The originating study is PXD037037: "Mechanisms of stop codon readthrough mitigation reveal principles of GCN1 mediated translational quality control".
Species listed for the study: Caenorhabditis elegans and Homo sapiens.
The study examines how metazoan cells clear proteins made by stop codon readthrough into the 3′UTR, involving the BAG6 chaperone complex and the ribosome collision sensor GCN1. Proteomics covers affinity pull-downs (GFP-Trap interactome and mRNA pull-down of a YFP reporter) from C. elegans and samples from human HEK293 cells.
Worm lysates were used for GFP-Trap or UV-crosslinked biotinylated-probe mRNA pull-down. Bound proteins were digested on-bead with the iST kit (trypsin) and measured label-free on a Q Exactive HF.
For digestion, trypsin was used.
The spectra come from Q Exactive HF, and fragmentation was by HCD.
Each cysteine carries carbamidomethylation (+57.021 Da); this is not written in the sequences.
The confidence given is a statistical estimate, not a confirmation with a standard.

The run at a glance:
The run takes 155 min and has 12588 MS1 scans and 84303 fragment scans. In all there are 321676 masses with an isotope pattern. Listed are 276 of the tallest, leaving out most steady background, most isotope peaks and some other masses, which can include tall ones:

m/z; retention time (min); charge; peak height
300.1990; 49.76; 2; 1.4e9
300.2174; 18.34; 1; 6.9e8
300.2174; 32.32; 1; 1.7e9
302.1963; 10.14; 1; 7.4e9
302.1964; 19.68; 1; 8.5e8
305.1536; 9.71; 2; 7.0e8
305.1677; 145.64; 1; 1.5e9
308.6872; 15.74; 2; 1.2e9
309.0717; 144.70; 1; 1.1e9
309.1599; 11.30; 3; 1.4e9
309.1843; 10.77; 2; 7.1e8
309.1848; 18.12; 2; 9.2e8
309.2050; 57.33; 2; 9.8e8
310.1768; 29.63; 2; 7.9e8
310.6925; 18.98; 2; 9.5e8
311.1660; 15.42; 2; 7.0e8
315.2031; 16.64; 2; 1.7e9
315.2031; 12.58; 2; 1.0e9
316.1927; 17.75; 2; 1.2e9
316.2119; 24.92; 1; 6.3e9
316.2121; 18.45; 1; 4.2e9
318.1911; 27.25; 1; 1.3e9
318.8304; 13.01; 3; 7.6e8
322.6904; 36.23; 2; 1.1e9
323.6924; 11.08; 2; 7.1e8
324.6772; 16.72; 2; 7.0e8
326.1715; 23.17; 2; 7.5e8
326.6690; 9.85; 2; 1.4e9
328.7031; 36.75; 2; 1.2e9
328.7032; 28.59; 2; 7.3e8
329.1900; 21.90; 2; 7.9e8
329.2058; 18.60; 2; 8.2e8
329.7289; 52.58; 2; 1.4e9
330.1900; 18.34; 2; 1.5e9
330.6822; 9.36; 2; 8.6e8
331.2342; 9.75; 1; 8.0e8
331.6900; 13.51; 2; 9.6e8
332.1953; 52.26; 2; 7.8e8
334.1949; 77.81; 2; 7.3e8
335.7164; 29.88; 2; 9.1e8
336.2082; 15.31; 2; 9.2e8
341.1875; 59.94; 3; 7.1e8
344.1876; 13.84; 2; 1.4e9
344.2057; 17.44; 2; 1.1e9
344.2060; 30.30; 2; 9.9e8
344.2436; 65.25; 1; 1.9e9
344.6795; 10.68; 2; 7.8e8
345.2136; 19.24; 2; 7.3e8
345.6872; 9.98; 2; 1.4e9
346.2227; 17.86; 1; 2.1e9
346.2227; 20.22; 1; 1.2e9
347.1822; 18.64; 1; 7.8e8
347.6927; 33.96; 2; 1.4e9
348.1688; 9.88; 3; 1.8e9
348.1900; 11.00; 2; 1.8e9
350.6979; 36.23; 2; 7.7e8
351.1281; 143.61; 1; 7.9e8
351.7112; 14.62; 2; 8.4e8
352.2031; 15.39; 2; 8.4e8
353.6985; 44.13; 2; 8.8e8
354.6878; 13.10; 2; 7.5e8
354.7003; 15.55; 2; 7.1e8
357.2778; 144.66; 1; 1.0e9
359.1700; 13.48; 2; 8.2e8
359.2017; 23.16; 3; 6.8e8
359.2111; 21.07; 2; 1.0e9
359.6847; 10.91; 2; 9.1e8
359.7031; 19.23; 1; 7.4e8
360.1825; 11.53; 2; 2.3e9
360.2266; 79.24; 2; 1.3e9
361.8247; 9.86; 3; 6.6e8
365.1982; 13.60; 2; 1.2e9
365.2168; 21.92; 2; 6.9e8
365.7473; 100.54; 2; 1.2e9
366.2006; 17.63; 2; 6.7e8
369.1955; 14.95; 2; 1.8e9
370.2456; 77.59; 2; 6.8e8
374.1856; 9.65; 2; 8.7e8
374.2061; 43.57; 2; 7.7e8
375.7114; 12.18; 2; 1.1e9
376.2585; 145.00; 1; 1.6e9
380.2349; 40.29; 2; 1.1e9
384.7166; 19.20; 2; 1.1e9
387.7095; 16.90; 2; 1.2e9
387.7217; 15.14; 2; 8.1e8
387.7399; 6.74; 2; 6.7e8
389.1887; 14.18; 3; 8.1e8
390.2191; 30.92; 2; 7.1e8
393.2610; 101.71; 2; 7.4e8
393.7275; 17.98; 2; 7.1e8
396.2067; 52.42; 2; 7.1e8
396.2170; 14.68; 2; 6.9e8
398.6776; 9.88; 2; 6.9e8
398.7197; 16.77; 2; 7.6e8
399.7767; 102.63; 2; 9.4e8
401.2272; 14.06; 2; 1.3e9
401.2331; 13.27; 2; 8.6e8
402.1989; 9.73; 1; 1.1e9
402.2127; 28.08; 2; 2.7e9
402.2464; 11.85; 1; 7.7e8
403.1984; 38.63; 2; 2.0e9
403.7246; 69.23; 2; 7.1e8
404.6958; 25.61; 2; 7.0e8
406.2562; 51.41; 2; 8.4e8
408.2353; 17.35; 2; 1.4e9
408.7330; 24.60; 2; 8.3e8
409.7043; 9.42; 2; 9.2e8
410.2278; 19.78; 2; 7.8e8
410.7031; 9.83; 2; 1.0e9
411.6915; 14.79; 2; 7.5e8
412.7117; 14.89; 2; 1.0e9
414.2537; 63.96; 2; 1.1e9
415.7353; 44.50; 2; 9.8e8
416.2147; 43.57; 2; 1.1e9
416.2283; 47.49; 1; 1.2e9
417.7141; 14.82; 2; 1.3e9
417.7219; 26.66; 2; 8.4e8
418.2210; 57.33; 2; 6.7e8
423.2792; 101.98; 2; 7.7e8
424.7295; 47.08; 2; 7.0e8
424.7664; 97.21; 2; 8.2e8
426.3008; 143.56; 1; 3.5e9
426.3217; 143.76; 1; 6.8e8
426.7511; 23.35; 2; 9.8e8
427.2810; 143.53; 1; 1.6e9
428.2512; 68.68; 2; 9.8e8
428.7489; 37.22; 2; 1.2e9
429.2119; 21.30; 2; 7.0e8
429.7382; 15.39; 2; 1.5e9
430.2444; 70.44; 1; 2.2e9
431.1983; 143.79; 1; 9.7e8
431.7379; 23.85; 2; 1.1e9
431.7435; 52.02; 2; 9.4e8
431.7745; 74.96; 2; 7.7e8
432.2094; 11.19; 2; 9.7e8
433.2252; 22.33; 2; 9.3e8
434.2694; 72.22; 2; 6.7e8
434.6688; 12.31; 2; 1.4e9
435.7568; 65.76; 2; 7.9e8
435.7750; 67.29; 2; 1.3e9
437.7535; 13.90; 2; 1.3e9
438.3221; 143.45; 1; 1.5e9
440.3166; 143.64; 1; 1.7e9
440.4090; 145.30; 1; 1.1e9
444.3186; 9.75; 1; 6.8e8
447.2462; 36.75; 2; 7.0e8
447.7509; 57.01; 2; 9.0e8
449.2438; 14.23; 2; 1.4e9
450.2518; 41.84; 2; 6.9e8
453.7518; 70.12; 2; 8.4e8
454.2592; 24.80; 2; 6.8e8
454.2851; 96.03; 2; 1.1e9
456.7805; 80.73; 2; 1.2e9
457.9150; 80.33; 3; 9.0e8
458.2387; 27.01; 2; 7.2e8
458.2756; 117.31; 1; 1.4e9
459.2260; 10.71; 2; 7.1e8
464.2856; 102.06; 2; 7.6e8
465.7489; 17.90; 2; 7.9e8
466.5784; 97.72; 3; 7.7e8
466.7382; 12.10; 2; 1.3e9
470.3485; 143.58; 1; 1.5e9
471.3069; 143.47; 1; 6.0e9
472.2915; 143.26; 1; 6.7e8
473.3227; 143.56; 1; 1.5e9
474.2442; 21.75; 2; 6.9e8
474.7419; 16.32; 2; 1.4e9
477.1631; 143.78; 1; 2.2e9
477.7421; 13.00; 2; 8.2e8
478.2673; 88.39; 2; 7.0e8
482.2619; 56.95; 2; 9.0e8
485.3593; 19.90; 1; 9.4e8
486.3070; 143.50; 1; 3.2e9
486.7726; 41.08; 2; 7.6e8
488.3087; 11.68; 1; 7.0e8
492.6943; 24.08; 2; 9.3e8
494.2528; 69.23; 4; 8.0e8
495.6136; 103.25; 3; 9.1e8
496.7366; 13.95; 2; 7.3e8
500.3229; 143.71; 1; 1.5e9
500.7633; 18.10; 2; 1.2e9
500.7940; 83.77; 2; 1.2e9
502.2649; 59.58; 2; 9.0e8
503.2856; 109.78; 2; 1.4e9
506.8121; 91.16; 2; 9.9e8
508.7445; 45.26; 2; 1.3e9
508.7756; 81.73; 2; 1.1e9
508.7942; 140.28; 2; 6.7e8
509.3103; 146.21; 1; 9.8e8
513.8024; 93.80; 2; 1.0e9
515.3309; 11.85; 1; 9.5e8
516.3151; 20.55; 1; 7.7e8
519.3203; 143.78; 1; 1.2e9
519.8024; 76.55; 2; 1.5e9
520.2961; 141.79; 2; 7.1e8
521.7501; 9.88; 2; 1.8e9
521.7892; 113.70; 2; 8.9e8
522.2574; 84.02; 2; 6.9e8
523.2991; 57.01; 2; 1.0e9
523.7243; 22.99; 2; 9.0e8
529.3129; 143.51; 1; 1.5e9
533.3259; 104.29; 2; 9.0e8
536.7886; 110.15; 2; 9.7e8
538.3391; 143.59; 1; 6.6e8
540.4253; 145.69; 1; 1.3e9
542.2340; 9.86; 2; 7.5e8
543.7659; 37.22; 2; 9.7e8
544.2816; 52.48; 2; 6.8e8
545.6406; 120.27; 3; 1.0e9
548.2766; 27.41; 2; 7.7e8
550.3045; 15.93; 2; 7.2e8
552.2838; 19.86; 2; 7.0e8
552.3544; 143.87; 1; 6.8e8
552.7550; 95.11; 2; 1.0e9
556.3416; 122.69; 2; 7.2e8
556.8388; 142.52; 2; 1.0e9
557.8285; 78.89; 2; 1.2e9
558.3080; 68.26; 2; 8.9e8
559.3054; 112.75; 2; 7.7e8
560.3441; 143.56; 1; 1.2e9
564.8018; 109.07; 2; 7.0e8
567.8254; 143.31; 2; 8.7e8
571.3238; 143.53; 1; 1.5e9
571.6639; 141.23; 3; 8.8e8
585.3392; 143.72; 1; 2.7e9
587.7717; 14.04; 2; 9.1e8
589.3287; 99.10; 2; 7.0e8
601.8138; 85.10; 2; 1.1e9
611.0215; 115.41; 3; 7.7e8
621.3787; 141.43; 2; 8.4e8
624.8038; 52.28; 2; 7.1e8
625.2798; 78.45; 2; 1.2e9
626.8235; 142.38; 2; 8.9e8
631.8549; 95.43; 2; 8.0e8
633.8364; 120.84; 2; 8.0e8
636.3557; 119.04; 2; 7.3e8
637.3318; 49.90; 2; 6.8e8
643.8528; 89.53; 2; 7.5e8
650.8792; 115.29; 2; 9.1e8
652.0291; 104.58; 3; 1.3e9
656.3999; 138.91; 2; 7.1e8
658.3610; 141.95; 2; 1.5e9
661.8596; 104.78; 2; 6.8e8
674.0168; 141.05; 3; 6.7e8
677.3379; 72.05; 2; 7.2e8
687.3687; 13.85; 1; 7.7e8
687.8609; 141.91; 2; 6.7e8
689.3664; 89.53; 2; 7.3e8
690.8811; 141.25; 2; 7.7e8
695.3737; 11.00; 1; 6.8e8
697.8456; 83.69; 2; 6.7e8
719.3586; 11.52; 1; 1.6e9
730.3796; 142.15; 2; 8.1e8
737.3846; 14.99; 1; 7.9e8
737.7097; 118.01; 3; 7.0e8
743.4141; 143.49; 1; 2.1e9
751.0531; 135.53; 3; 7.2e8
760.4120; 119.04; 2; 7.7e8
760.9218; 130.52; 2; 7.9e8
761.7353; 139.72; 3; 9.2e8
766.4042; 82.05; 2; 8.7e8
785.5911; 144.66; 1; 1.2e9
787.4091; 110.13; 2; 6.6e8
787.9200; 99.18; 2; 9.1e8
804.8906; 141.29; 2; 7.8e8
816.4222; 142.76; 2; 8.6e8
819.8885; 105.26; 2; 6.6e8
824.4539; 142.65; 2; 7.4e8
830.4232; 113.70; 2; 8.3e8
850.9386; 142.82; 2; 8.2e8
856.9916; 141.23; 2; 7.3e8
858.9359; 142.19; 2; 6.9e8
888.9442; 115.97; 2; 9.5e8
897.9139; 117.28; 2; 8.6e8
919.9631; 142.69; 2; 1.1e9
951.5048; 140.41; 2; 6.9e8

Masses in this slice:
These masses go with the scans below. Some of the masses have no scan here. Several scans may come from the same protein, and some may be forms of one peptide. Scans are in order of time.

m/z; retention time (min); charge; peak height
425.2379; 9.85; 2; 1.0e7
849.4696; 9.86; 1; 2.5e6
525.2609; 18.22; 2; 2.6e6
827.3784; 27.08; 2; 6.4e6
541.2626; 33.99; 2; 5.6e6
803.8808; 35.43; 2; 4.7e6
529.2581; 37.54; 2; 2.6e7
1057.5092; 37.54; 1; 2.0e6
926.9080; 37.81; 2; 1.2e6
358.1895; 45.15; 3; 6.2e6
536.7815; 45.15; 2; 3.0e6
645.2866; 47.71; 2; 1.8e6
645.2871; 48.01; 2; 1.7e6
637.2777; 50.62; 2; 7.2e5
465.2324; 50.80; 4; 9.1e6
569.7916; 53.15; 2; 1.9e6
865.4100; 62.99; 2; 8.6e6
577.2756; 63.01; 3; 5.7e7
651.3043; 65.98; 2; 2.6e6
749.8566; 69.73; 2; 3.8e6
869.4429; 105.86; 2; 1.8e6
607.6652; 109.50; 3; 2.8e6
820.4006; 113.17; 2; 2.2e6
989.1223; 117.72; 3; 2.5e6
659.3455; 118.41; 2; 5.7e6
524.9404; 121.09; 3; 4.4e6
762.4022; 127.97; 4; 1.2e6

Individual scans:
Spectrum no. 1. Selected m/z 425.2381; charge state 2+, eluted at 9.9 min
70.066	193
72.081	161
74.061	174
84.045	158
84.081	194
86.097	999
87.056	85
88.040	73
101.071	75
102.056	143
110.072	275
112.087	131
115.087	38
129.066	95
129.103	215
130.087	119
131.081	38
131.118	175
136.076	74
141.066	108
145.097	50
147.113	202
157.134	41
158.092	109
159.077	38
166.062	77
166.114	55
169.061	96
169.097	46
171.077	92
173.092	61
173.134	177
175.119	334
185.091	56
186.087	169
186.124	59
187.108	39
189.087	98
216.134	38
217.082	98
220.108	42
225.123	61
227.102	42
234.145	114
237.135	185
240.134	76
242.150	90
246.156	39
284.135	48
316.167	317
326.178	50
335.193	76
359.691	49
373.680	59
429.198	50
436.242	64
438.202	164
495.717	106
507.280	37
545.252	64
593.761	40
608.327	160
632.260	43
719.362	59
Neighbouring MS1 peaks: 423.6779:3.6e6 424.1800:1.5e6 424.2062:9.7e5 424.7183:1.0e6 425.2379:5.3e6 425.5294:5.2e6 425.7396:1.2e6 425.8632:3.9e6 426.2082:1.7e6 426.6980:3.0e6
Candidate peptides:
* IQTATTSK [high, 99%]
From: Oxysterol-binding protein (obr-4, O01686)
Annotation: imm. T 74.061 | imm. Q-NH3 84.045 | imm. K-NH3 84.081 | imm. L/I 86.097 | imm. Q 101.071 | y(1)-H2O 129.103 | y(1)-NH3 130.087 | y(1) 147.113 | y(2)-H2O 216.134 | b(2)-NH3 225.123 | y(2) 234.145 | b(2) 242.150 | y(3) 335.193 | y(7)-H2O^2 359.691 | y(4) 436.242 | y(5) 507.280 | y(6) 608.327 | y(7)-NH3 719.362

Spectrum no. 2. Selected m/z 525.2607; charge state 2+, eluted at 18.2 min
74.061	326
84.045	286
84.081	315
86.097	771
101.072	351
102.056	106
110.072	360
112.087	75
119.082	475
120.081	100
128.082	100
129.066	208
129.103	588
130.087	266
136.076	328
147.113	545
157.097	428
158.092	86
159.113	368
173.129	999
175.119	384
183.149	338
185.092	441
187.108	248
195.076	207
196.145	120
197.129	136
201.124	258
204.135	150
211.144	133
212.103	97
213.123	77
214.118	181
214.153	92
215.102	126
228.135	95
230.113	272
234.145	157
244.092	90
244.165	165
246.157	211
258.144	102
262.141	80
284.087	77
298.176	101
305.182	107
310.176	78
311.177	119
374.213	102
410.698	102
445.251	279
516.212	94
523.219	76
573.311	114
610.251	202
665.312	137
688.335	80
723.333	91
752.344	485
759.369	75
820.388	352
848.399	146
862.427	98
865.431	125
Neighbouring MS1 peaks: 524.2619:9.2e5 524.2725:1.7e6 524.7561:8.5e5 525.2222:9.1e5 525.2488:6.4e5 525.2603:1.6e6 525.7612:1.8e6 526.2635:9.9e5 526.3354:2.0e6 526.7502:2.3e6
Candidate peptides:
* SPISGSDTTGK [high, 99%]
From: EGF-like domain-containing protein (fbn-1, I6Z0I7)
Annotation: imm. T 74.061 | imm. K-NH3 84.081 | imm. L/I 86.097 | y(1)-H2O 129.103 | y(1)-NH3 130.087 | y(1) 147.113 | a(2) 157.097 | b(2) 185.092 | y(2)-NH3 187.108 | y(2) 204.135 | internal ISG 258.144 | b(3) 298.176 | y(3) 305.182 | y(7) 665.312 | y(8) 752.344 | y(9)-NH3 848.399 | y(9) 865.431

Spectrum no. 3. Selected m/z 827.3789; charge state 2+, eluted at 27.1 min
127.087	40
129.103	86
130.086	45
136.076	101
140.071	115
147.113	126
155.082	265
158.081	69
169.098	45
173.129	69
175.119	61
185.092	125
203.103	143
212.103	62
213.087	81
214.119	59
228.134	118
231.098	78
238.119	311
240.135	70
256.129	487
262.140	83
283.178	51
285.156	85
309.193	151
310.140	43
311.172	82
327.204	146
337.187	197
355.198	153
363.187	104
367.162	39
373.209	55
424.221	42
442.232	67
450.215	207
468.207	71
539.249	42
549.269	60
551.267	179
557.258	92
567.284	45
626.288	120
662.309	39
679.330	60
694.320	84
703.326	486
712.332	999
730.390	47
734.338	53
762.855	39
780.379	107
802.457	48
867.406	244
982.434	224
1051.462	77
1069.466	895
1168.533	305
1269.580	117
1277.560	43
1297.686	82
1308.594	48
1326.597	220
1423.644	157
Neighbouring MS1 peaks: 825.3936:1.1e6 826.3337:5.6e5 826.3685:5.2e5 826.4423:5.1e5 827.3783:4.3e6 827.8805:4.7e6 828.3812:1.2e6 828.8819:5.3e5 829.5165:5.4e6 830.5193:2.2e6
Candidate peptides:
* ETPGTVSDSTQTSTDK [high, 99%]
From: Oxysterol-binding protein (obr-4, O01686)
Annotation: internal PG-CO 127.087 | y(1)-H2O 129.103 | y(1)-NH3 130.086 | y(1) 147.113 | internal PG 155.082 | a(2) 203.103 | b(2)-H2O 213.087 | b(2) 231.098 | internal TPG-H2O 238.119 | internal TPG 256.129 | y(2) 262.140 | b(3)-H2O 310.140 | internal PGTV 355.198 | y(3) 363.187 | b(4)-H2O 367.162 | internal PGTVS 442.232 | y(4) 450.215 | b(5)-H2O 468.207 | y(5) 551.267 | internal PGTVSD 557.258 | y(12)-H2O^2 626.288 | y(6) 679.330 | y(14)-H2O^2 703.326 | y(14)^2 712.332 | y(15)^2 762.855 | y(7) 780.379 | y(8) 867.406 | y(9) 982.434 | y(10)-H2O 1051.462 | y(10) 1069.466 | y(11) 1168.533 | y(12) 1269.580 | y(13)-H2O 1308.594 | y(13) 1326.597 | y(14) 1423.644

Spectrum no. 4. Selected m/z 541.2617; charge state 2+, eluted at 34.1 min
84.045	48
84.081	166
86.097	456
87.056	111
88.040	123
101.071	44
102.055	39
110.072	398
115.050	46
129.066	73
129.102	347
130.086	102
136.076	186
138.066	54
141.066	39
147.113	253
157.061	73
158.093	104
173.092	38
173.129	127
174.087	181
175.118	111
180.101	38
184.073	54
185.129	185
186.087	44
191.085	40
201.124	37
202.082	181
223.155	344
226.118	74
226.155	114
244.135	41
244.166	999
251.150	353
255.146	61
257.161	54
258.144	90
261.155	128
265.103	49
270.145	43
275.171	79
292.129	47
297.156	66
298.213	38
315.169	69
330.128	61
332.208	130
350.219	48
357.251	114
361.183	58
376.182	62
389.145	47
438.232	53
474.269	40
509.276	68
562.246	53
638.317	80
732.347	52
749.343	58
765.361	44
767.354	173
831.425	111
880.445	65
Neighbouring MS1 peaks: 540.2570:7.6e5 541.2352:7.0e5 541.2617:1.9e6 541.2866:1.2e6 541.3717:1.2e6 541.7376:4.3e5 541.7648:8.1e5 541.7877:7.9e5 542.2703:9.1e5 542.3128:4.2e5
Candidate peptides:
* NSIEEAYQK [high, 99%]
From: B box-type domain-containing protein (nhl-2, Q19818)
Annotation: imm. E-H2O 84.045 | imm. K-NH3 84.081 | imm. L/I 86.097 | a(1) 87.056 | imm. Q 101.071 | imm. E 102.055 | y(1)-H2O 129.102 | y(1)-NH3 130.086 | imm. Y 136.076 | y(1) 147.113 | a(2) 174.087 | b(2)-H2O 184.073 | b(2) 202.082 | y(2)-H2O 257.161 | y(2)-NH3 258.144 | y(2) 275.171 | b(3)-H2O 297.156 | b(3) 315.169 | internal EEA 330.128 | y(3) 438.232 | y(4) 509.276 | y(5) 638.317 | y(6)-H2O 749.343 | y(6) 767.354 | y(7) 880.445
Another precursor seems to contribute: HLVGIADDNK (2+), giving b(2) 251.150 | y(2) 261.155 | b(3) 350.219 | y(3) 376.182 | y(5) 562.246 | y(8) 831.425

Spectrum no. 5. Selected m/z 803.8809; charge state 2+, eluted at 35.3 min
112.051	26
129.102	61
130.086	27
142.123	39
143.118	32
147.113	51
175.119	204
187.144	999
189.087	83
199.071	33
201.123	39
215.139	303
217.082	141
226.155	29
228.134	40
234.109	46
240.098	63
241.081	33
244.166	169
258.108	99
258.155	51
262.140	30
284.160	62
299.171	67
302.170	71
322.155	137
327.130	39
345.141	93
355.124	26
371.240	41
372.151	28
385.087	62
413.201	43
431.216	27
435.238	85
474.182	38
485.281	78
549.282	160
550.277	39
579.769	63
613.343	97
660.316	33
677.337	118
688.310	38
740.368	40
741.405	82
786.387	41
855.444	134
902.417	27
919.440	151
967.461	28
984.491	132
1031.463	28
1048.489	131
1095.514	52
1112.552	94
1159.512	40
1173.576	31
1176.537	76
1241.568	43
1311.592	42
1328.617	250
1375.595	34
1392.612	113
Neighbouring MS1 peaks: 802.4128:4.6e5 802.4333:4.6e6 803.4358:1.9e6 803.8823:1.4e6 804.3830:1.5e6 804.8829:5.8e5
Candidate peptides:
* TISEQENQQNLM[+15.9949]R [high, 99%]
From: Alpha-catenin-like protein hmp-1 (hmp-1, P90947)
Annotation: y(1) 175.119 | a(2) 187.144 | internal SE-CO 189.087 | internal SE-H2O 199.071 | internal IS 201.123 | b(2) 215.139 | internal SE 217.082 | internal NL 228.134 | internal EQ-H2O 240.098 | internal EQ 258.108 | y(2)-CH4SO 258.155 | b(3)-H2O 284.160 | b(3) 302.170 | y(2) 322.155 | internal SEQ-H2O 327.130 | internal SEQ 345.141 | y(3)-CH4SO 371.240 | internal QEN 372.151 | b(4)-H2O 413.201 | b(4) 431.216 | y(3) 435.238 | internal SEQE 474.182 | y(4)-CH4SO 485.281 | y(4) 549.282 | y(9)-H2O^2 579.769 | y(5)-CH4SO 613.343 | y(5)-NH3 660.316 | y(5) 677.337 | b(6) 688.310 | y(6)-CH4SO 741.405 | y(7)-CH4SO 855.444 | y(7)-NH3 902.417 | y(7) 919.440 | y(8)-CH4SO 984.491 | y(8)-NH3 1031.463 | y(8) 1048.489 | y(9)-CH4SO 1112.552 | y(9)-NH3 1159.512 | y(9) 1176.537 | y(11)-CH4SO 1328.617 | y(11)-NH3 1375.595 | y(11) 1392.612

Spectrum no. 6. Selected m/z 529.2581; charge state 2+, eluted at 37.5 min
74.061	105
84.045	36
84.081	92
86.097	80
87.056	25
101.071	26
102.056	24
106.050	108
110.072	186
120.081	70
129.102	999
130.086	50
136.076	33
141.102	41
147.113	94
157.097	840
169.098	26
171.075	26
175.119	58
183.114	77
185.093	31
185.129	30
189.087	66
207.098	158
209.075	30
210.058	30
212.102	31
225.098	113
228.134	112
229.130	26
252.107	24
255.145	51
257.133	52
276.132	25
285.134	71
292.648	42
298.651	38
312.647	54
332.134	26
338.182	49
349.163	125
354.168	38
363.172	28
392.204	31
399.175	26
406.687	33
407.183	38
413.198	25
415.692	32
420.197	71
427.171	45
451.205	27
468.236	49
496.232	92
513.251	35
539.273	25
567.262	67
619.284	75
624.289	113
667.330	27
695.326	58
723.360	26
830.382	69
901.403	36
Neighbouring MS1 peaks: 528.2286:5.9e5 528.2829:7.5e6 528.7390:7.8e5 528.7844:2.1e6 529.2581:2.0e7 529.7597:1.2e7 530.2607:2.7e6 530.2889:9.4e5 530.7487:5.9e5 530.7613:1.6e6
Candidate peptides:
* GVAPNHFQTS [high, 98%]
From: Small ribosomal subunit protein eS19 (rps-19, O18650)
Annotation: imm. T 74.061 | imm. Q-NH3 84.045 | imm. N 87.056 | imm. Q 101.071 | y(1) 106.050 | imm. H 110.072 | imm. F 120.081 | a(2) 129.102 | internal AP-CO 141.102 | b(2) 157.097 | internal AP 169.098 | y(2)-H2O 189.087 | y(2) 207.098 | internal PN 212.102 | b(3) 228.134 | internal NH 252.107 | internal HF 285.134 | internal PNH 349.163 | internal NHF 399.175 | y(7)-H2O^2 406.687 | y(7)-NH3^2 407.183 | y(7)^2 415.692 | internal APNH 420.197 | y(8)^2 451.205 | internal PNHF 496.232 | y(5) 619.284 | internal PNHFQ 624.289 | b(7) 723.360 | y(7) 830.382 | y(8) 901.403

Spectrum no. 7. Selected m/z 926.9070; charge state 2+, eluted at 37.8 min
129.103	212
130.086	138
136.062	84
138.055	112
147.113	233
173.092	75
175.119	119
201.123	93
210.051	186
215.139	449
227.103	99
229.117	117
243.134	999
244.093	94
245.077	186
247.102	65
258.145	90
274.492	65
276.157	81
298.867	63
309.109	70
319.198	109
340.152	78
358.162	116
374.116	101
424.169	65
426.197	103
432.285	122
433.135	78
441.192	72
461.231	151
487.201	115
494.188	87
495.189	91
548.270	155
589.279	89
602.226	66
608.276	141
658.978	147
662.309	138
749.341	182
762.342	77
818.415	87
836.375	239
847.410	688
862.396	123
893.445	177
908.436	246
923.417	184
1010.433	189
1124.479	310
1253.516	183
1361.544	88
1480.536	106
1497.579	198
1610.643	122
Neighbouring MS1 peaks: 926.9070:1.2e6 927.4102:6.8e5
Candidate peptides:
* IEIDEENSSSSNSGQEK [high, 99%]
From: EGF-like domain-containing protein (fbn-1, I6Z0I7)
Annotation: y(1)-H2O 129.103 | y(1)-NH3 130.086 | y(1) 147.113 | internal ID-CO 201.123 | a(2) 215.139 | internal ID 229.117 | b(2) 243.134 | internal EN 244.093 | internal DE 245.077 | y(2)-H2O 258.145 | y(2) 276.157 | internal EID-H2O 340.152 | internal EID 358.162 | internal DEE 374.116 | y(4) 461.231 | internal EIDE 487.201 | y(5) 548.270 | y(6) 662.309 | y(7) 749.341 | y(8) 836.375 | y(9) 923.417 | y(10) 1010.433 | y(11) 1124.479 | y(12) 1253.516 | y(14) 1497.579

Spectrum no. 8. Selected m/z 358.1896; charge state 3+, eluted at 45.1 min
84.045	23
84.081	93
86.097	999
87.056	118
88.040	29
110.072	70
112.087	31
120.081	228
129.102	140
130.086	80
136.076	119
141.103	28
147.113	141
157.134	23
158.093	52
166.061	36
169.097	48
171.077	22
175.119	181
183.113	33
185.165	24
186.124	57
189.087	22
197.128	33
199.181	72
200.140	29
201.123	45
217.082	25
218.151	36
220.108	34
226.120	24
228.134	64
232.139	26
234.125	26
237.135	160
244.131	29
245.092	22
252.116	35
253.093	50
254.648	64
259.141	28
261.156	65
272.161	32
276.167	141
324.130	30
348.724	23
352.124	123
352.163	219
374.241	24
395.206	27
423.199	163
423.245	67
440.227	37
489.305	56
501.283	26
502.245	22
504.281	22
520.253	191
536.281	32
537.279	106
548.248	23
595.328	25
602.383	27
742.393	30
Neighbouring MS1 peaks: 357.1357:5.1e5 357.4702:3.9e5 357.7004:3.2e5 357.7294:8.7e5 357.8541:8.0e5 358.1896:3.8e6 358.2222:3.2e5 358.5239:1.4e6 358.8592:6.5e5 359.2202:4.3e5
Candidate peptides:
* VHDAINFTR [high, 99%]
From: B box-type domain-containing protein (nhl-2, Q19818)
Annotation: imm. L/I 86.097 | imm. N 87.056 | imm. D 88.040 | imm. H 110.072 | imm. R-NH3 112.087 | imm. F 120.081 | y(1)-NH3 158.093 | y(1) 175.119 | internal IN-CO 200.140 | internal IN 228.134 | b(2) 237.135 | internal HD 253.093 | y(2)-NH3 259.141 | y(2) 276.167 | internal HDA 324.130 | b(3) 352.163 | a(4) 395.206 | b(4) 423.199 | y(4)-NH3 520.253 | b(5) 536.281 | y(4) 537.279

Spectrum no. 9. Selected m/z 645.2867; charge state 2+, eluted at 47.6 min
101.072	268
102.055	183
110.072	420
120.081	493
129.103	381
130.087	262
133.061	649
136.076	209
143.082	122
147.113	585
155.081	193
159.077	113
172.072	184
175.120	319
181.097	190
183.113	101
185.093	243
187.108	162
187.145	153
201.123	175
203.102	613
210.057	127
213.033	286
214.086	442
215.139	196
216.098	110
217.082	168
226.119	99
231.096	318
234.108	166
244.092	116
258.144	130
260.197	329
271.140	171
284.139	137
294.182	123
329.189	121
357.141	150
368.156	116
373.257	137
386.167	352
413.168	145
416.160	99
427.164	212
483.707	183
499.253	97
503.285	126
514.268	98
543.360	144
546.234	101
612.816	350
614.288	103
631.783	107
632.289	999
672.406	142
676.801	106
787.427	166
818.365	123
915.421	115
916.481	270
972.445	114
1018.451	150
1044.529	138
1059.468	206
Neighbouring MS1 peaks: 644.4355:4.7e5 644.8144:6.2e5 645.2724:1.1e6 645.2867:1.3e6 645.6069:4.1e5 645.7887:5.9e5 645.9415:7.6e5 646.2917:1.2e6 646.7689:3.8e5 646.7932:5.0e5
Candidate peptides:
* TESGPWPGSDEK [high, 99%]
From: Oxysterol-binding protein (obr-4, O01686)
Annotation: imm. E 102.055 | y(1)-H2O 129.103 | y(1)-NH3 130.087 | y(1) 147.113 | a(2) 203.102 | b(2) 231.096 | y(2)-H2O 258.144 | b(4)-H2O 357.141 | y(6)-H2O 614.288 | y(6) 632.289 | y(7) 818.365 | y(8) 915.421 | y(9) 972.445 | y(10) 1059.468
Another precursor seems to contribute: M[+15.9949]PQEDEAVVVR (2+), giving y(1) 175.120 | y(3) 373.257 | y(5) 543.360 | y(6) 672.406 | y(7) 787.427 | y(9) 1044.529

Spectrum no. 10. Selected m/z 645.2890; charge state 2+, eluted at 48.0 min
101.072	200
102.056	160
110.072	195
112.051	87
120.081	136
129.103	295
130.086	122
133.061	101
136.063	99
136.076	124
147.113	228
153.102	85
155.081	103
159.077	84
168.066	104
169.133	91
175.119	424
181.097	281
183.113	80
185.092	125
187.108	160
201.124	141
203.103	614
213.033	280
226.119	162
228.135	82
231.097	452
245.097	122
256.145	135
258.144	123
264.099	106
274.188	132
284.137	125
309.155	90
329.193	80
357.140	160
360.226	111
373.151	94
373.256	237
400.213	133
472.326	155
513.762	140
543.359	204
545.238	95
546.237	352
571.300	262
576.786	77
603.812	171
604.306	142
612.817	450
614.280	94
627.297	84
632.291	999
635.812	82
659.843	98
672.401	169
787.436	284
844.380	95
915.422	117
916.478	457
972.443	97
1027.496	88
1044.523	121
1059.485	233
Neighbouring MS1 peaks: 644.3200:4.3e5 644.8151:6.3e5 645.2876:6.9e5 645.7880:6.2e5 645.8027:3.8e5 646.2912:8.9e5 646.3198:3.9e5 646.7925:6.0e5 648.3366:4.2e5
The same precursor as scan 9 and at about the same time. Shared peaks include scan 9's b(2), y(1), y(6), y(8), y(9) and y(10).
Candidate peptides:
* TESGPWPGSDEK [fairly high, 90%]
From: Oxysterol-binding protein (obr-4, O01686)
Annotation: imm. E 102.056 | y(1)-H2O 129.103 | y(1)-NH3 130.086 | y(1) 147.113 | a(2) 203.103 | b(2) 231.097 | y(2)-H2O 258.144 | b(4)-H2O 357.140 | y(6)-H2O 614.280 | y(6) 632.291 | y(8) 915.422 | y(9) 972.443 | y(10) 1059.485
Another precursor seems to contribute: M[+15.9949]PQEDEAVVVR (2+), giving y(1) 175.119 | b(2) 245.097 | y(2) 274.188 | y(3) 373.256 | y(4) 472.326 | y(5) 543.359 | y(6) 672.401 | y(7) 787.436 | y(8) 916.478

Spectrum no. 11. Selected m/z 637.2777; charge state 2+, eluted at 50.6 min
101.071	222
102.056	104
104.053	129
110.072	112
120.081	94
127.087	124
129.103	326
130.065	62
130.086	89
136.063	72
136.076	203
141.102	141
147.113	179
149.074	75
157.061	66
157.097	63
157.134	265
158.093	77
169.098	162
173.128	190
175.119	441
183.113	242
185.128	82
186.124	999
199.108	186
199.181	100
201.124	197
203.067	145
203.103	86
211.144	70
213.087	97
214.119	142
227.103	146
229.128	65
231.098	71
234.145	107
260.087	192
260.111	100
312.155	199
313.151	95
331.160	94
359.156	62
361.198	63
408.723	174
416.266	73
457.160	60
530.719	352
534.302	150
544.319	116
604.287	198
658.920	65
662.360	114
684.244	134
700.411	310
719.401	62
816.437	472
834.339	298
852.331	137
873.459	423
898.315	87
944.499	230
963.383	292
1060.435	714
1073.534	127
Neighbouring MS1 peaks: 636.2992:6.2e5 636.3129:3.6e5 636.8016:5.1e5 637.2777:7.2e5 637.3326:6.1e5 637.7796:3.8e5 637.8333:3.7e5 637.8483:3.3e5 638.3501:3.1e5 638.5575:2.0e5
Candidate peptides:
* NVPEDDNWER [high, 99%]
From: Extracellular serine/threonine protein kinase CeFam20 (famk-1, Q9XTW2)
Annotation: imm. E 102.056 | y(1)-NH3 158.093 | y(1) 175.119 | a(2) 186.124 | b(2) 214.119 | internal PEDD 457.160 | y(8)^2 530.719 | y(4) 604.287 | y(6) 834.339 | y(7) 963.383 | y(8) 1060.435
Another precursor seems to contribute: VTEAGPGGAPVYR (2+), giving b(2) 201.124 | y(4) 534.302 | y(6) 662.360 | y(8) 816.437 | y(9) 873.459 | y(10) 944.499 | y(11) 1073.534

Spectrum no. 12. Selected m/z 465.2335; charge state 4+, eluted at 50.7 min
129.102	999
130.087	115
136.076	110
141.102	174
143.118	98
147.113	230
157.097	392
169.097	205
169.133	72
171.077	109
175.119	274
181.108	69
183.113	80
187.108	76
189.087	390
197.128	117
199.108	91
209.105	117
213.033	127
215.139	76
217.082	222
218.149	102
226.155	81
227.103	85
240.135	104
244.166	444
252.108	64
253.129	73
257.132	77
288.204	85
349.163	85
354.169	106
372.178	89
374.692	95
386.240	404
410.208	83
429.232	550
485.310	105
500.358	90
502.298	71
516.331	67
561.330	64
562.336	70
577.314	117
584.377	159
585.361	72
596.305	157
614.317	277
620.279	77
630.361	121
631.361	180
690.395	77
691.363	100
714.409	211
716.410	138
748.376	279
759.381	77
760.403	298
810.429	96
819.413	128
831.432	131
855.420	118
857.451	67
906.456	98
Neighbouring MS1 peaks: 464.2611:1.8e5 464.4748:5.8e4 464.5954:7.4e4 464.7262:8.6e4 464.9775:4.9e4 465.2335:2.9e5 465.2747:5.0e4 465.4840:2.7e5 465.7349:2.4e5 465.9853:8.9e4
Candidate peptides:
* GVAPNHFQTSAGNCLR[+0.9840]K [low, 45%]
* GVAPNHFQTSAGN[+0.9840]CLRK [very low, 25%]
The peaks do not settle the modification site.
From: Small ribosomal subunit protein eS19 (rps-19, O18650), if the peptide is right
Annotation, assuming the first: a(2) 129.102 | y(1)-NH3 130.087 | y(1) 147.113 | b(2) 157.097 | internal PNH 349.163 | y(6)^2 374.692 | y(7)^2 410.208 | y(4) 577.314 | y(5) 691.363 | y(6) 748.376 | y(7) 819.413 | y(8) 906.456

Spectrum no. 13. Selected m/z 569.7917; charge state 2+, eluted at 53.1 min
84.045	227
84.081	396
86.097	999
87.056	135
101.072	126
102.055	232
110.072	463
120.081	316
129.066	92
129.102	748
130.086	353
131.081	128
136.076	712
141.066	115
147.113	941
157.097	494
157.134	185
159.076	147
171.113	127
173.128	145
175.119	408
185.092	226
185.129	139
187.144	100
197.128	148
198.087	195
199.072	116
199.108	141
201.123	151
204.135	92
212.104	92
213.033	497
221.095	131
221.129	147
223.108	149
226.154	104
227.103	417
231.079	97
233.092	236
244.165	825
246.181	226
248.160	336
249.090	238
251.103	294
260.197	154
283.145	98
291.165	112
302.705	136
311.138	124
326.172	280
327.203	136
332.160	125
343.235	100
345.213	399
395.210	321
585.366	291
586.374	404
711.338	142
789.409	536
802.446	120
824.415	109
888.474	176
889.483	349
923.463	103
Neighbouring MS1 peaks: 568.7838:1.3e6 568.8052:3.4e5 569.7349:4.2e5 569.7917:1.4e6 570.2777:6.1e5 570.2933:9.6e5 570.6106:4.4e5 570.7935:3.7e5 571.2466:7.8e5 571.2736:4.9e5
Candidate peptides:
* YSVPNSSLSGK [medium, 80%]
From: Oxysterol-binding protein (obr-4, O01686), if the peptide is right
Annotation: imm. K-NH3 84.081 | imm. L/I 86.097 | imm. N 87.056 | y(1)-H2O 129.102 | y(1)-NH3 130.086 | imm. Y 136.076 | y(1) 147.113 | y(2) 204.135 | a(2) 223.108 | b(2)-H2O 233.092 | b(2) 251.103 | y(3) 291.165 | b(3)-H2O 332.160 | y(8)^2 395.210 | y(8) 789.409 | y(9) 888.474

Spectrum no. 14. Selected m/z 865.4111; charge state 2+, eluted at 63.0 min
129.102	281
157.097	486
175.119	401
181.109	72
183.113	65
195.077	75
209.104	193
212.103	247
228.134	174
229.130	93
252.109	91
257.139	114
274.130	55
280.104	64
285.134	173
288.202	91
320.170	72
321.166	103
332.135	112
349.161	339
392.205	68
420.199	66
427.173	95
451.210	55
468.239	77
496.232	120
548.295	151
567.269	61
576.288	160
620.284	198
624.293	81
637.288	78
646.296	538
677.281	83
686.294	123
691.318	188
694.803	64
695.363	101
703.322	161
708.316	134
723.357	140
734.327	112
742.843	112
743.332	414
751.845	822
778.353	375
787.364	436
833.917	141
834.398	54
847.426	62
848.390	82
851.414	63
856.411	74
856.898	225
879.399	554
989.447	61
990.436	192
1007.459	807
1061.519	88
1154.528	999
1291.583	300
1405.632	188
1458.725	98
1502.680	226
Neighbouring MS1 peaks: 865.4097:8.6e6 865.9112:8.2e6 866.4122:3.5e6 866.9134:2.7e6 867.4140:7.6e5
Against scan 6, the neutral mass is about 672.31 Da heavier. Shared peaks include scan 6's b(2), b(3) and b(7). Moved by the same mass, divided by the ion's charge: that scan's y(1) to 778.353 (y(7) here), y(2) to 879.399 (y(8) here), y(5) to 1291.583 (y(11) here), y(7) to 1502.680 (y(13) here), y(7)^2 to 751.845 (y(13)^2 here).
Candidate peptides:
* GVAPNHFQTSAGN[+0.9840]CLR [fairly high, 85%]
From: Small ribosomal subunit protein eS19 (rps-19, O18650)
Annotation: a(2) 129.102 | b(2) 157.097 | y(1) 175.119 | internal PN 212.103 | b(3) 228.134 | internal NH 252.109 | internal HF-CO 257.139 | internal HF 285.134 | y(2) 288.202 | internal PNH 349.161 | internal APNH 420.199 | internal PNHF 496.232 | a(6) 548.295 | b(6) 576.288 | y(5) 620.284 | internal PNHFQ 624.293 | y(11)-H2O^2 637.288 | y(11)^2 646.296 | y(6) 691.318 | y(12)-NH3^2 694.803 | a(7) 695.363 | y(12)^2 703.322 | b(7) 723.357 | y(13)-H2O^2 742.843 | y(13)-NH3^2 743.332 | y(13)^2 751.845 | y(7) 778.353 | y(14)^2 787.364 | b(8)-NH3 834.398 | b(8) 851.414 | precursor-H2O^2 856.411 | precursor-NH3^2 856.898 | y(8) 879.399 | y(9)-H2O 989.447 | y(9)-NH3 990.436 | y(9) 1007.459 | y(10) 1154.528 | y(11) 1291.583 | y(12) 1405.632 | y(13) 1502.680

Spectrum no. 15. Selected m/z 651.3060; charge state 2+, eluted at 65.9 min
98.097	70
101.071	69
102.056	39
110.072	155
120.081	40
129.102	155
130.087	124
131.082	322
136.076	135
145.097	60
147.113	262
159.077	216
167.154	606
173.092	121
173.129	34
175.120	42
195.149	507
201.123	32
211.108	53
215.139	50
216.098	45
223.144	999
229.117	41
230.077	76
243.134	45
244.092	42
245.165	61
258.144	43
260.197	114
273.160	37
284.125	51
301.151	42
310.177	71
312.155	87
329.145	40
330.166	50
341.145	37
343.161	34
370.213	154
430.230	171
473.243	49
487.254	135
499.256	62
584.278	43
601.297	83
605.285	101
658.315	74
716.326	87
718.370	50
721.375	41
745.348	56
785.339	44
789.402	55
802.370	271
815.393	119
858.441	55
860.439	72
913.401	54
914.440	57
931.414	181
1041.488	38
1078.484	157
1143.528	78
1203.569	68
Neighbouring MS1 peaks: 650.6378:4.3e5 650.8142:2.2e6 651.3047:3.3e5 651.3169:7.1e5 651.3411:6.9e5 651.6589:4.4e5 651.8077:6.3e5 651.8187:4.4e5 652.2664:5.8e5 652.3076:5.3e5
Candidate peptides:
* SAGGDVVDQYYK [high, 99%]
From: peptidylprolyl isomerase (fkb-4, Q23338)
Annotation: imm. Q 101.071 | y(1)-H2O 129.102 | y(1)-NH3 130.087 | a(2) 131.082 | imm. Y 136.076 | y(1) 147.113 | b(2) 159.077 | b(3) 216.098 | internal GGD 230.077 | y(2) 310.177 | internal GGDV 329.145 | internal VDQ 343.161 | y(3) 473.243 | y(4)-NH3 584.278 | y(4) 601.297 | y(5) 716.326 | y(6) 815.393 | y(10) 1143.528

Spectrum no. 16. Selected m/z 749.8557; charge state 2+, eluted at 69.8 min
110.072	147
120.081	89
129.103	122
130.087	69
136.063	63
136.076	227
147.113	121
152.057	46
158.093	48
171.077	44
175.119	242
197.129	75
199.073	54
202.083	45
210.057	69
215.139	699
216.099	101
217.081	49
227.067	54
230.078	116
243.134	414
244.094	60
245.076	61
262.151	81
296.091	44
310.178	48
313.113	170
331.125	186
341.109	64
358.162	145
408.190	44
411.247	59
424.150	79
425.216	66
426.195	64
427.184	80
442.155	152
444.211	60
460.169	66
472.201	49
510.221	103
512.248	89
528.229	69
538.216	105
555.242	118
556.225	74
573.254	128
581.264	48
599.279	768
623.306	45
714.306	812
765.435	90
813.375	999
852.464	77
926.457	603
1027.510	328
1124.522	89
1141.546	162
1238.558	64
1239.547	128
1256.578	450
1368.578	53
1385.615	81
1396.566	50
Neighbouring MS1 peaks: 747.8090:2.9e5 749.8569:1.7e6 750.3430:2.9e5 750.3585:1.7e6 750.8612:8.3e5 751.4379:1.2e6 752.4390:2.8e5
Candidate peptides:
* LEDNTLVDSSYSR [high, 99%]
From: peptidylprolyl isomerase (fkb-4, Q23338)
Annotation: imm. Y 136.076 | y(1)-NH3 158.093 | y(1) 175.119 | internal DN-CO 202.083 | a(2) 215.139 | internal NT 216.099 | internal ED-CO 217.081 | internal ED-H2O 227.067 | internal DN 230.078 | b(2) 243.134 | internal ED 245.076 | y(2) 262.151 | internal DNT-H2O 313.113 | internal DNT 331.125 | b(3) 358.162 | y(3)-NH3 408.190 | y(3) 425.216 | a(4) 444.211 | internal EDNT 460.169 | b(4) 472.201 | y(4) 512.248 | b(5)-H2O 555.242 | b(5)-NH3 556.225 | b(5) 573.254 | y(5)-H2O 581.264 | y(5) 599.279 | y(6) 714.306 | y(7) 813.375 | y(8) 926.457 | y(9) 1027.510 | y(10)-NH3 1124.522 | y(10) 1141.546 | y(11)-H2O 1238.558 | y(11)-NH3 1239.547 | y(11) 1256.578 | y(12)-NH3 1368.578 | y(12) 1385.615

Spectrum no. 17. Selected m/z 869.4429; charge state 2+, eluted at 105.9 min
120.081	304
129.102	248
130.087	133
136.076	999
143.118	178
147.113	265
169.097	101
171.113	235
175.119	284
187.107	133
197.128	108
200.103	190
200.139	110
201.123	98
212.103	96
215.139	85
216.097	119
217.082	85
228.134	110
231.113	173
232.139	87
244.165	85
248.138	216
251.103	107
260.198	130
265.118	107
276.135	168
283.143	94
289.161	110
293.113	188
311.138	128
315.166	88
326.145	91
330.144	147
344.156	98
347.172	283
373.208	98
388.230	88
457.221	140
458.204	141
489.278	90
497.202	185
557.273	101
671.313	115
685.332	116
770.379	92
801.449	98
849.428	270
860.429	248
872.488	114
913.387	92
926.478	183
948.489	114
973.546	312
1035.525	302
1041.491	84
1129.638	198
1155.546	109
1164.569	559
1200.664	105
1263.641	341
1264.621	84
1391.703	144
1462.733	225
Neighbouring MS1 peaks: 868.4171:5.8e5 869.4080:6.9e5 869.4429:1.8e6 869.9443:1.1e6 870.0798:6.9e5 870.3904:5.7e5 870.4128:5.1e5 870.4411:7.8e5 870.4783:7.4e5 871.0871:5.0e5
Candidate peptides:
* ASYTDAGVTAAQTLVNR [fairly high, 95%]
From: Xpo1 domain-containing protein (tsr-1, A0A3P6NNQ0)
Annotation: imm. Y 136.076 | y(1) 175.119 | internal AGV 228.134 | y(2) 289.161 | y(3) 388.230 | y(7) 801.449 | precursor-H2O^2 860.429 | y(8) 872.488 | y(9) 973.546 | y(11) 1129.638 | y(12) 1200.664
Another precursor seems to contribute: QFAQVESVCSLTVNR (2+), giving b(2) 276.135 | b(3) 347.172 | y(4) 489.278 | y(7) 849.428 | y(8) 948.489 | y(9) 1035.525 | y(10) 1164.569 | y(11) 1263.641 | y(13) 1462.733

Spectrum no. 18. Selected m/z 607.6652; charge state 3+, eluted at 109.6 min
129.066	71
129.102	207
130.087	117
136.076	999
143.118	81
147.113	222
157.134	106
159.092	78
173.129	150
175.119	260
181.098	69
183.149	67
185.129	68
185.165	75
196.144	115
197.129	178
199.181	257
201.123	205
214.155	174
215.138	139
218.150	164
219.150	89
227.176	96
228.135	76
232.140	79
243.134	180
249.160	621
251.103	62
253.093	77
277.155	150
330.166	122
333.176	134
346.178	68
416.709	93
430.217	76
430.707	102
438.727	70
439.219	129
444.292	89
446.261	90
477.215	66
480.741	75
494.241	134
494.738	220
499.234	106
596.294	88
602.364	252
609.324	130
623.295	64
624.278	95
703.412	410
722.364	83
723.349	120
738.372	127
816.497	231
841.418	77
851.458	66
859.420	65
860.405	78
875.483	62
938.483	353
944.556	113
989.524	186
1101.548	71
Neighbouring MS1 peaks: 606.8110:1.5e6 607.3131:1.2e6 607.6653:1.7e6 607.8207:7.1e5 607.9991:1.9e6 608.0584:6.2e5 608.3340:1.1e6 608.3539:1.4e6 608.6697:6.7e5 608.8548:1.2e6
Candidate peptides:
* QIDHFVHQLTGTVIGR [high, 99%]
From: B box-type domain-containing protein (nhl-2, Q19818)
Annotation: y(1) 175.119 | a(2) 214.155 | y(2) 232.140 | b(7)-H2O^2 430.217 | b(7)-NH3^2 430.707 | b(7)^2 439.219 | y(4) 444.292 | b(4)-NH3 477.215 | b(4) 494.241 | b(8)-NH3^2 494.738 | internal DHFV 499.234 | y(6) 602.364 | b(5)-H2O 623.295 | b(5)-NH3 624.278 | y(7) 703.412 | b(6)-H2O 722.364 | b(6)-NH3 723.349 | y(8) 816.497 | b(7)-H2O 859.420 | b(7)-NH3 860.405 | y(9) 944.556 | b(9)-NH3 1101.548

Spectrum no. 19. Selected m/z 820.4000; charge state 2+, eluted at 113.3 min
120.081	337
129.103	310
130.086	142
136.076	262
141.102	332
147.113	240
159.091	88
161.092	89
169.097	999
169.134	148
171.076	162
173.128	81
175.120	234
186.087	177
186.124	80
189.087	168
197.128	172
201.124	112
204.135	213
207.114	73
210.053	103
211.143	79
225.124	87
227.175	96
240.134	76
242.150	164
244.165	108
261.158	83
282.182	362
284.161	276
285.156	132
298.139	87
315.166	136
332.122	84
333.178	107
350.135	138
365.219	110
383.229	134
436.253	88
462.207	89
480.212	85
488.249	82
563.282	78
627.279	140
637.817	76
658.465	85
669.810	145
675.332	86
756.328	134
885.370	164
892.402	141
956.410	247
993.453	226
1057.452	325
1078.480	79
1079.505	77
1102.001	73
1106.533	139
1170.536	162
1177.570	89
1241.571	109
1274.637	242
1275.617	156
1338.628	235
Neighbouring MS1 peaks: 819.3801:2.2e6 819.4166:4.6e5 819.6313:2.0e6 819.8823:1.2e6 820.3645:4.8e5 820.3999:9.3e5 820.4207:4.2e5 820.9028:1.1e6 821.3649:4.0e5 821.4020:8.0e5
Candidate peptides:
* STIPALTAEEFM[+15.9949]EGK [high, 99%]
From: Coronin-like protein cor-1 (cor-1, Q21624)
Annotation: imm. F 120.081 | y(1)-H2O 129.103 | y(1)-NH3 130.086 | y(1) 147.113 | a(2) 161.092 | b(2)-H2O 171.076 | y(2)-H2O 186.124 | b(2) 189.087 | y(2) 204.135 | internal IPA 282.182 | b(3)-H2O 284.161 | y(3)-H2O 315.166 | y(3) 333.178 | internal TIPA 383.229 | y(4)-H2O 462.207 | y(4) 480.212 | y(5)-CH4SO 563.282 | y(5) 627.279 | y(12)-CH4SO^2 637.817 | y(12)^2 669.810 | y(6) 756.328 | y(7) 885.370 | y(8)-CH4SO 892.402 | y(8) 956.410 | y(9)-CH4SO 993.453 | y(9) 1057.452 | y(10)-CH4SO 1106.533 | y(10) 1170.536 | y(11)-CH4SO 1177.570 | y(11) 1241.571 | y(12) 1338.628

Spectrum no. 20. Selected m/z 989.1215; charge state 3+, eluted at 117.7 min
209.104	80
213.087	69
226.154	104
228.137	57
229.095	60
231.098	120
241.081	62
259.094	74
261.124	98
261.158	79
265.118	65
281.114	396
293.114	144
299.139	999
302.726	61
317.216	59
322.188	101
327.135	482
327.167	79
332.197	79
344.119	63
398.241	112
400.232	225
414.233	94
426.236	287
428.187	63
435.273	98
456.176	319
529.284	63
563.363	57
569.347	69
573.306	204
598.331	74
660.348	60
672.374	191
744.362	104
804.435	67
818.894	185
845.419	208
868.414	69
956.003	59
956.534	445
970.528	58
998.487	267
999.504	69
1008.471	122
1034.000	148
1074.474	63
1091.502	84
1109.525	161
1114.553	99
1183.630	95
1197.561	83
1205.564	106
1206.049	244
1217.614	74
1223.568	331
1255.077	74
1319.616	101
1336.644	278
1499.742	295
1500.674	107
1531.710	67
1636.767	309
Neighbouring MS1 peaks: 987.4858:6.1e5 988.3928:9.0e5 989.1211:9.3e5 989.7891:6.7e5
Candidate peptides:
* YYEVNNDAPYVHYINTYTTNEPQR at M+1 [fairly high, 95%]
From: Coronin-like protein cor-1 (cor-1, Q21624)
Annotation: internal IN 228.137 | internal NN 229.095 | internal PY 261.124 | internal TY 265.118 | internal YE 293.114 | a(2) 299.139 | b(2) 327.135 | internal NND 344.119 | y(3) 400.232 | a(3) 428.187 | b(3) 456.176 | y(6) 744.362 | y(13)^2 818.894 | y(7) 845.419 | y(14)^2 868.414 | y(16)^2 998.487 | y(8) 1008.471 | y(17)^2 1034.000 | y(18)^2 1091.502 | y(9) 1109.525 | y(20)^2 1205.564 | y(10) 1223.568 | y(21)^2 1255.077 | y(22)^2 1319.616 | y(11) 1336.644 | y(12) 1499.742 | y(13) 1636.767

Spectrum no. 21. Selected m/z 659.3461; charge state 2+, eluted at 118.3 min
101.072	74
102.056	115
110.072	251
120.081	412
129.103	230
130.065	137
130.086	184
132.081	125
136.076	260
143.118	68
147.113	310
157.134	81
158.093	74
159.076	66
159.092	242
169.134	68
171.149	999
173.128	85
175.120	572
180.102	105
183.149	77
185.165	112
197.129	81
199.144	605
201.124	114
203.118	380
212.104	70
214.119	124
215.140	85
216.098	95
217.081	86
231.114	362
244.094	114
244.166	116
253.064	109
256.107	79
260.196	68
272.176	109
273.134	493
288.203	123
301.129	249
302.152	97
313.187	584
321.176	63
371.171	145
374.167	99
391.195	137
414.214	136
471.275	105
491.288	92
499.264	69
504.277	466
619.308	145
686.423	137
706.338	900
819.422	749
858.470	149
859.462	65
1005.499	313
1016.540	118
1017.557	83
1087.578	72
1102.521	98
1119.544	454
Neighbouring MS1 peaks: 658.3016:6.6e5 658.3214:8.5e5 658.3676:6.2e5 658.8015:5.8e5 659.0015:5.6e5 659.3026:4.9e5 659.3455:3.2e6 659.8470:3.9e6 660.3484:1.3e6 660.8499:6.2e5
Candidate peptides:
* VVNWISDISER [high, 99%]
From: Malonyl-CoA decarboxylase, mitochondrial (mlcd-1, Q20048)
Annotation: imm. E 102.056 | y(1)-NH3 158.093 | imm. W 159.092 | a(2) 171.149 | internal IS-CO 173.128 | y(1) 175.120 | b(2) 199.144 | internal IS 201.124 | internal VN 214.119 | internal SE 217.081 | internal NW-CO 273.134 | internal NW 301.129 | b(3) 313.187 | y(3)-NH3 374.167 | y(3) 391.195 | internal NWI 414.214 | a(4) 471.275 | b(4) 499.264 | y(4) 504.277 | y(5) 619.308 | y(6) 706.338 | y(7) 819.422 | y(8) 1005.499 | y(9)-NH3 1102.521 | y(9) 1119.544

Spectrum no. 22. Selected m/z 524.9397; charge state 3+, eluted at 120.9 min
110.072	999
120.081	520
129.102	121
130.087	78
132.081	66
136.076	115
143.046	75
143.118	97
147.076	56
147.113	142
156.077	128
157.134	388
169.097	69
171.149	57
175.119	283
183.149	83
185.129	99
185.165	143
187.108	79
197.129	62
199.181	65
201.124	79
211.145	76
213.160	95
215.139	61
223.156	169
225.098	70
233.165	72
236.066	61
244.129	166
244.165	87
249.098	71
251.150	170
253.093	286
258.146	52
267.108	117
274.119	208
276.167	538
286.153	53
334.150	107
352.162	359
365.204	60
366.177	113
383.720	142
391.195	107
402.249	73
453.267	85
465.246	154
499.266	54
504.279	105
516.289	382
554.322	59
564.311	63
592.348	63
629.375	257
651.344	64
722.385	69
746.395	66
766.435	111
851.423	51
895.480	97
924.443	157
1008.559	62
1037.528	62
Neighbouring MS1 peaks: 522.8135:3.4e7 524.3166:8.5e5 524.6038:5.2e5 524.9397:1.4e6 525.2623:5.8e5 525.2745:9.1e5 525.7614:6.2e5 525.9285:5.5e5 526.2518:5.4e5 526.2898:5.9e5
Candidate peptides:
* AIVDHISDAFLDTR [high, 99%]
From: Alpha-catenin-like protein hmp-1 (hmp-1, P90947)
Annotation: imm. H 110.072 | imm. F 120.081 | a(2) 157.134 | y(1) 175.119 | b(2) 185.129 | y(4)-NH3^2 244.129 | y(2) 276.167 | internal VDH 352.162 | internal DHI 366.177 | y(3) 391.195 | internal IVDH 465.246 | y(4) 504.279 | y(5) 651.344 | y(6) 722.385 | b(8) 851.423 | y(8) 924.443 | y(9) 1037.528

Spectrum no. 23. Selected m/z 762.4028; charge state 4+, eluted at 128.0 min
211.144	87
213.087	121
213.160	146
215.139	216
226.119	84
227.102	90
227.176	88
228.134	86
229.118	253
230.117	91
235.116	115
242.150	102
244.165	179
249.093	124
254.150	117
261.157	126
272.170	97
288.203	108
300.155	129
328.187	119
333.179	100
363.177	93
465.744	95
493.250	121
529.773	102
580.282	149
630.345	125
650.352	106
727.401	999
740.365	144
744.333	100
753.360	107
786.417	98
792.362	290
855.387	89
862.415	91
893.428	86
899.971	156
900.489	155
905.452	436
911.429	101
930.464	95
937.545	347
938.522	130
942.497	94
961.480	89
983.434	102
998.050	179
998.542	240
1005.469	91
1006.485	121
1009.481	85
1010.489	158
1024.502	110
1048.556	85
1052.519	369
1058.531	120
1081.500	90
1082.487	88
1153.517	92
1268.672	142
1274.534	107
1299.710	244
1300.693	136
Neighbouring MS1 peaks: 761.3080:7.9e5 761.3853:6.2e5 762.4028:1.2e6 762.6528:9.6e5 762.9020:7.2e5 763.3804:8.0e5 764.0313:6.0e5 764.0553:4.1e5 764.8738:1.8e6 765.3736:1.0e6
Candidate peptides:
* AVGHQSPDLFPVGQNSLPHQPIPPSLGEK [fairly high, 90%]
From: Extracellular serine/threonine protein kinase CeFam20 (famk-1, Q9XTW2)
Annotation: internal LP 211.144 | internal PD 213.087 | internal QP 226.119 | b(3) 228.134 | internal DL 229.118 | internal PVG 254.150 | internal LGE 300.155 | y(3) 333.179 | internal PHQ 363.177 | b(5) 493.250 | b(6) 580.282 | y(6) 630.345 | y(12)^2 650.352 | y(7) 727.401 | b(8) 792.362 | y(17)^2 899.971 | b(9) 905.452 | y(9) 937.545 | y(19)^2 998.050 | y(10)-NH3 1048.556 | b(10) 1052.519 | y(24)-H2O^2 1268.672 | y(12) 1299.710

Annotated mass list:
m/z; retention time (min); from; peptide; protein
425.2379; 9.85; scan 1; IQTATTSK; obr-4
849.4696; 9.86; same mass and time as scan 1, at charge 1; IQTATTSK; obr-4
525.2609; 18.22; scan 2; SPISGSDTTGK; fbn-1
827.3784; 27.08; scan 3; ETPGTVSDSTQTSTDK; obr-4
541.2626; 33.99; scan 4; NSIEEAYQK; nhl-2
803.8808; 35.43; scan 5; TISEQENQQNLM[+15.9949]R; hmp-1
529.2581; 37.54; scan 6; GVAPNHFQTS; rps-19
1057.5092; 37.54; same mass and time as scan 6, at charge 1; GVAPNHFQTS; rps-19
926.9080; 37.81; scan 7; IEIDEENSSSSNSGQEK; fbn-1
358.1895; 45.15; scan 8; VHDAINFTR; nhl-2
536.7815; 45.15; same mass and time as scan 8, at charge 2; VHDAINFTR; nhl-2
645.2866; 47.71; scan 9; TESGPWPGSDEK; obr-4
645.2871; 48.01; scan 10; TESGPWPGSDEK; obr-4
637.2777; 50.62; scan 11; NVPEDDNWER; famk-1
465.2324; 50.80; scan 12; GVAPNHFQTSAGNCLR[+0.9840]K (only a guess); rps-19, if the peptide is right
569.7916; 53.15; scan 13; YSVPNSSLSGK (uncertain); obr-4, if the peptide is right
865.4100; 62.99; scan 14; GVAPNHFQTSAGN[+0.9840]CLR; rps-19
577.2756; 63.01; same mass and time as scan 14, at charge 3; GVAPNHFQTSAGN[+0.9840]CLR; rps-19
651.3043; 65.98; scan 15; SAGGDVVDQYYK; fkb-4
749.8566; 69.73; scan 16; LEDNTLVDSSYSR; fkb-4
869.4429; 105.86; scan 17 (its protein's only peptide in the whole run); ASYTDAGVTAAQTLVNR; tsr-1 (rests on one peptide)
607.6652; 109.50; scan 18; QIDHFVHQLTGTVIGR; nhl-2
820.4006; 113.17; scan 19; STIPALTAEEFM[+15.9949]EGK; cor-1
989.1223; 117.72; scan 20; YYEVNNDAPYVHYINTYTTNEPQR at M+1; cor-1
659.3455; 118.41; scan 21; VVNWISDISER; mlcd-1
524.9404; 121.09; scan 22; AIVDHISDAFLDTR; hmp-1
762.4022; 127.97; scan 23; AVGHQSPDLFPVGQNSLPHQPIPPSLGEK; famk-1

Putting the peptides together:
- Scans 1, 3, 9 and 10: 3 peptides of Oxysterol-binding protein (obr-4, O01686). These scans cover residues 201-216, 419-430 and 622-629 of its 676 residues. Scan 13 may belong here too.
- Scans 2 and 7: 2 peptides of EGF-like domain-containing protein (fbn-1, I6Z0I7). These scans cover residues 891-901 and 1933-1949 of its 2781 residues.
- Scans 4, 8 and 18: 3 peptides of B box-type domain-containing protein (nhl-2, Q19818). These scans cover residues 332-340, 370-378 and 425-440 of its 1032 residues.
- Scans 5 and 22: 2 peptides of Alpha-catenin-like protein hmp-1 (hmp-1, P90947). These scans cover residues 379-392 and 668-680 of its 927 residues.
- Scans 6 and 14: 2 peptides of Small ribosomal subunit protein eS19 (rps-19, O18650). These scans cover residues 86-101 of its 146 residues. Scan 12 may belong here too.
- Scans 11 and 23: 2 peptides of Extracellular serine/threonine protein kinase CeFam20 (famk-1, Q9XTW2). These scans cover residues 45-73 and 127-136 of its 512 residues.
- Scans 15 and 16: 2 peptides of peptidylprolyl isomerase (fkb-4, Q23338). These scans cover residues 49-60 and 177-189 of its 259 residues.
- Scans 19 and 20: 2 peptides of Coronin-like protein cor-1 (cor-1, Q21624). These scans cover residues 289-312 and 365-379 of its 607 residues.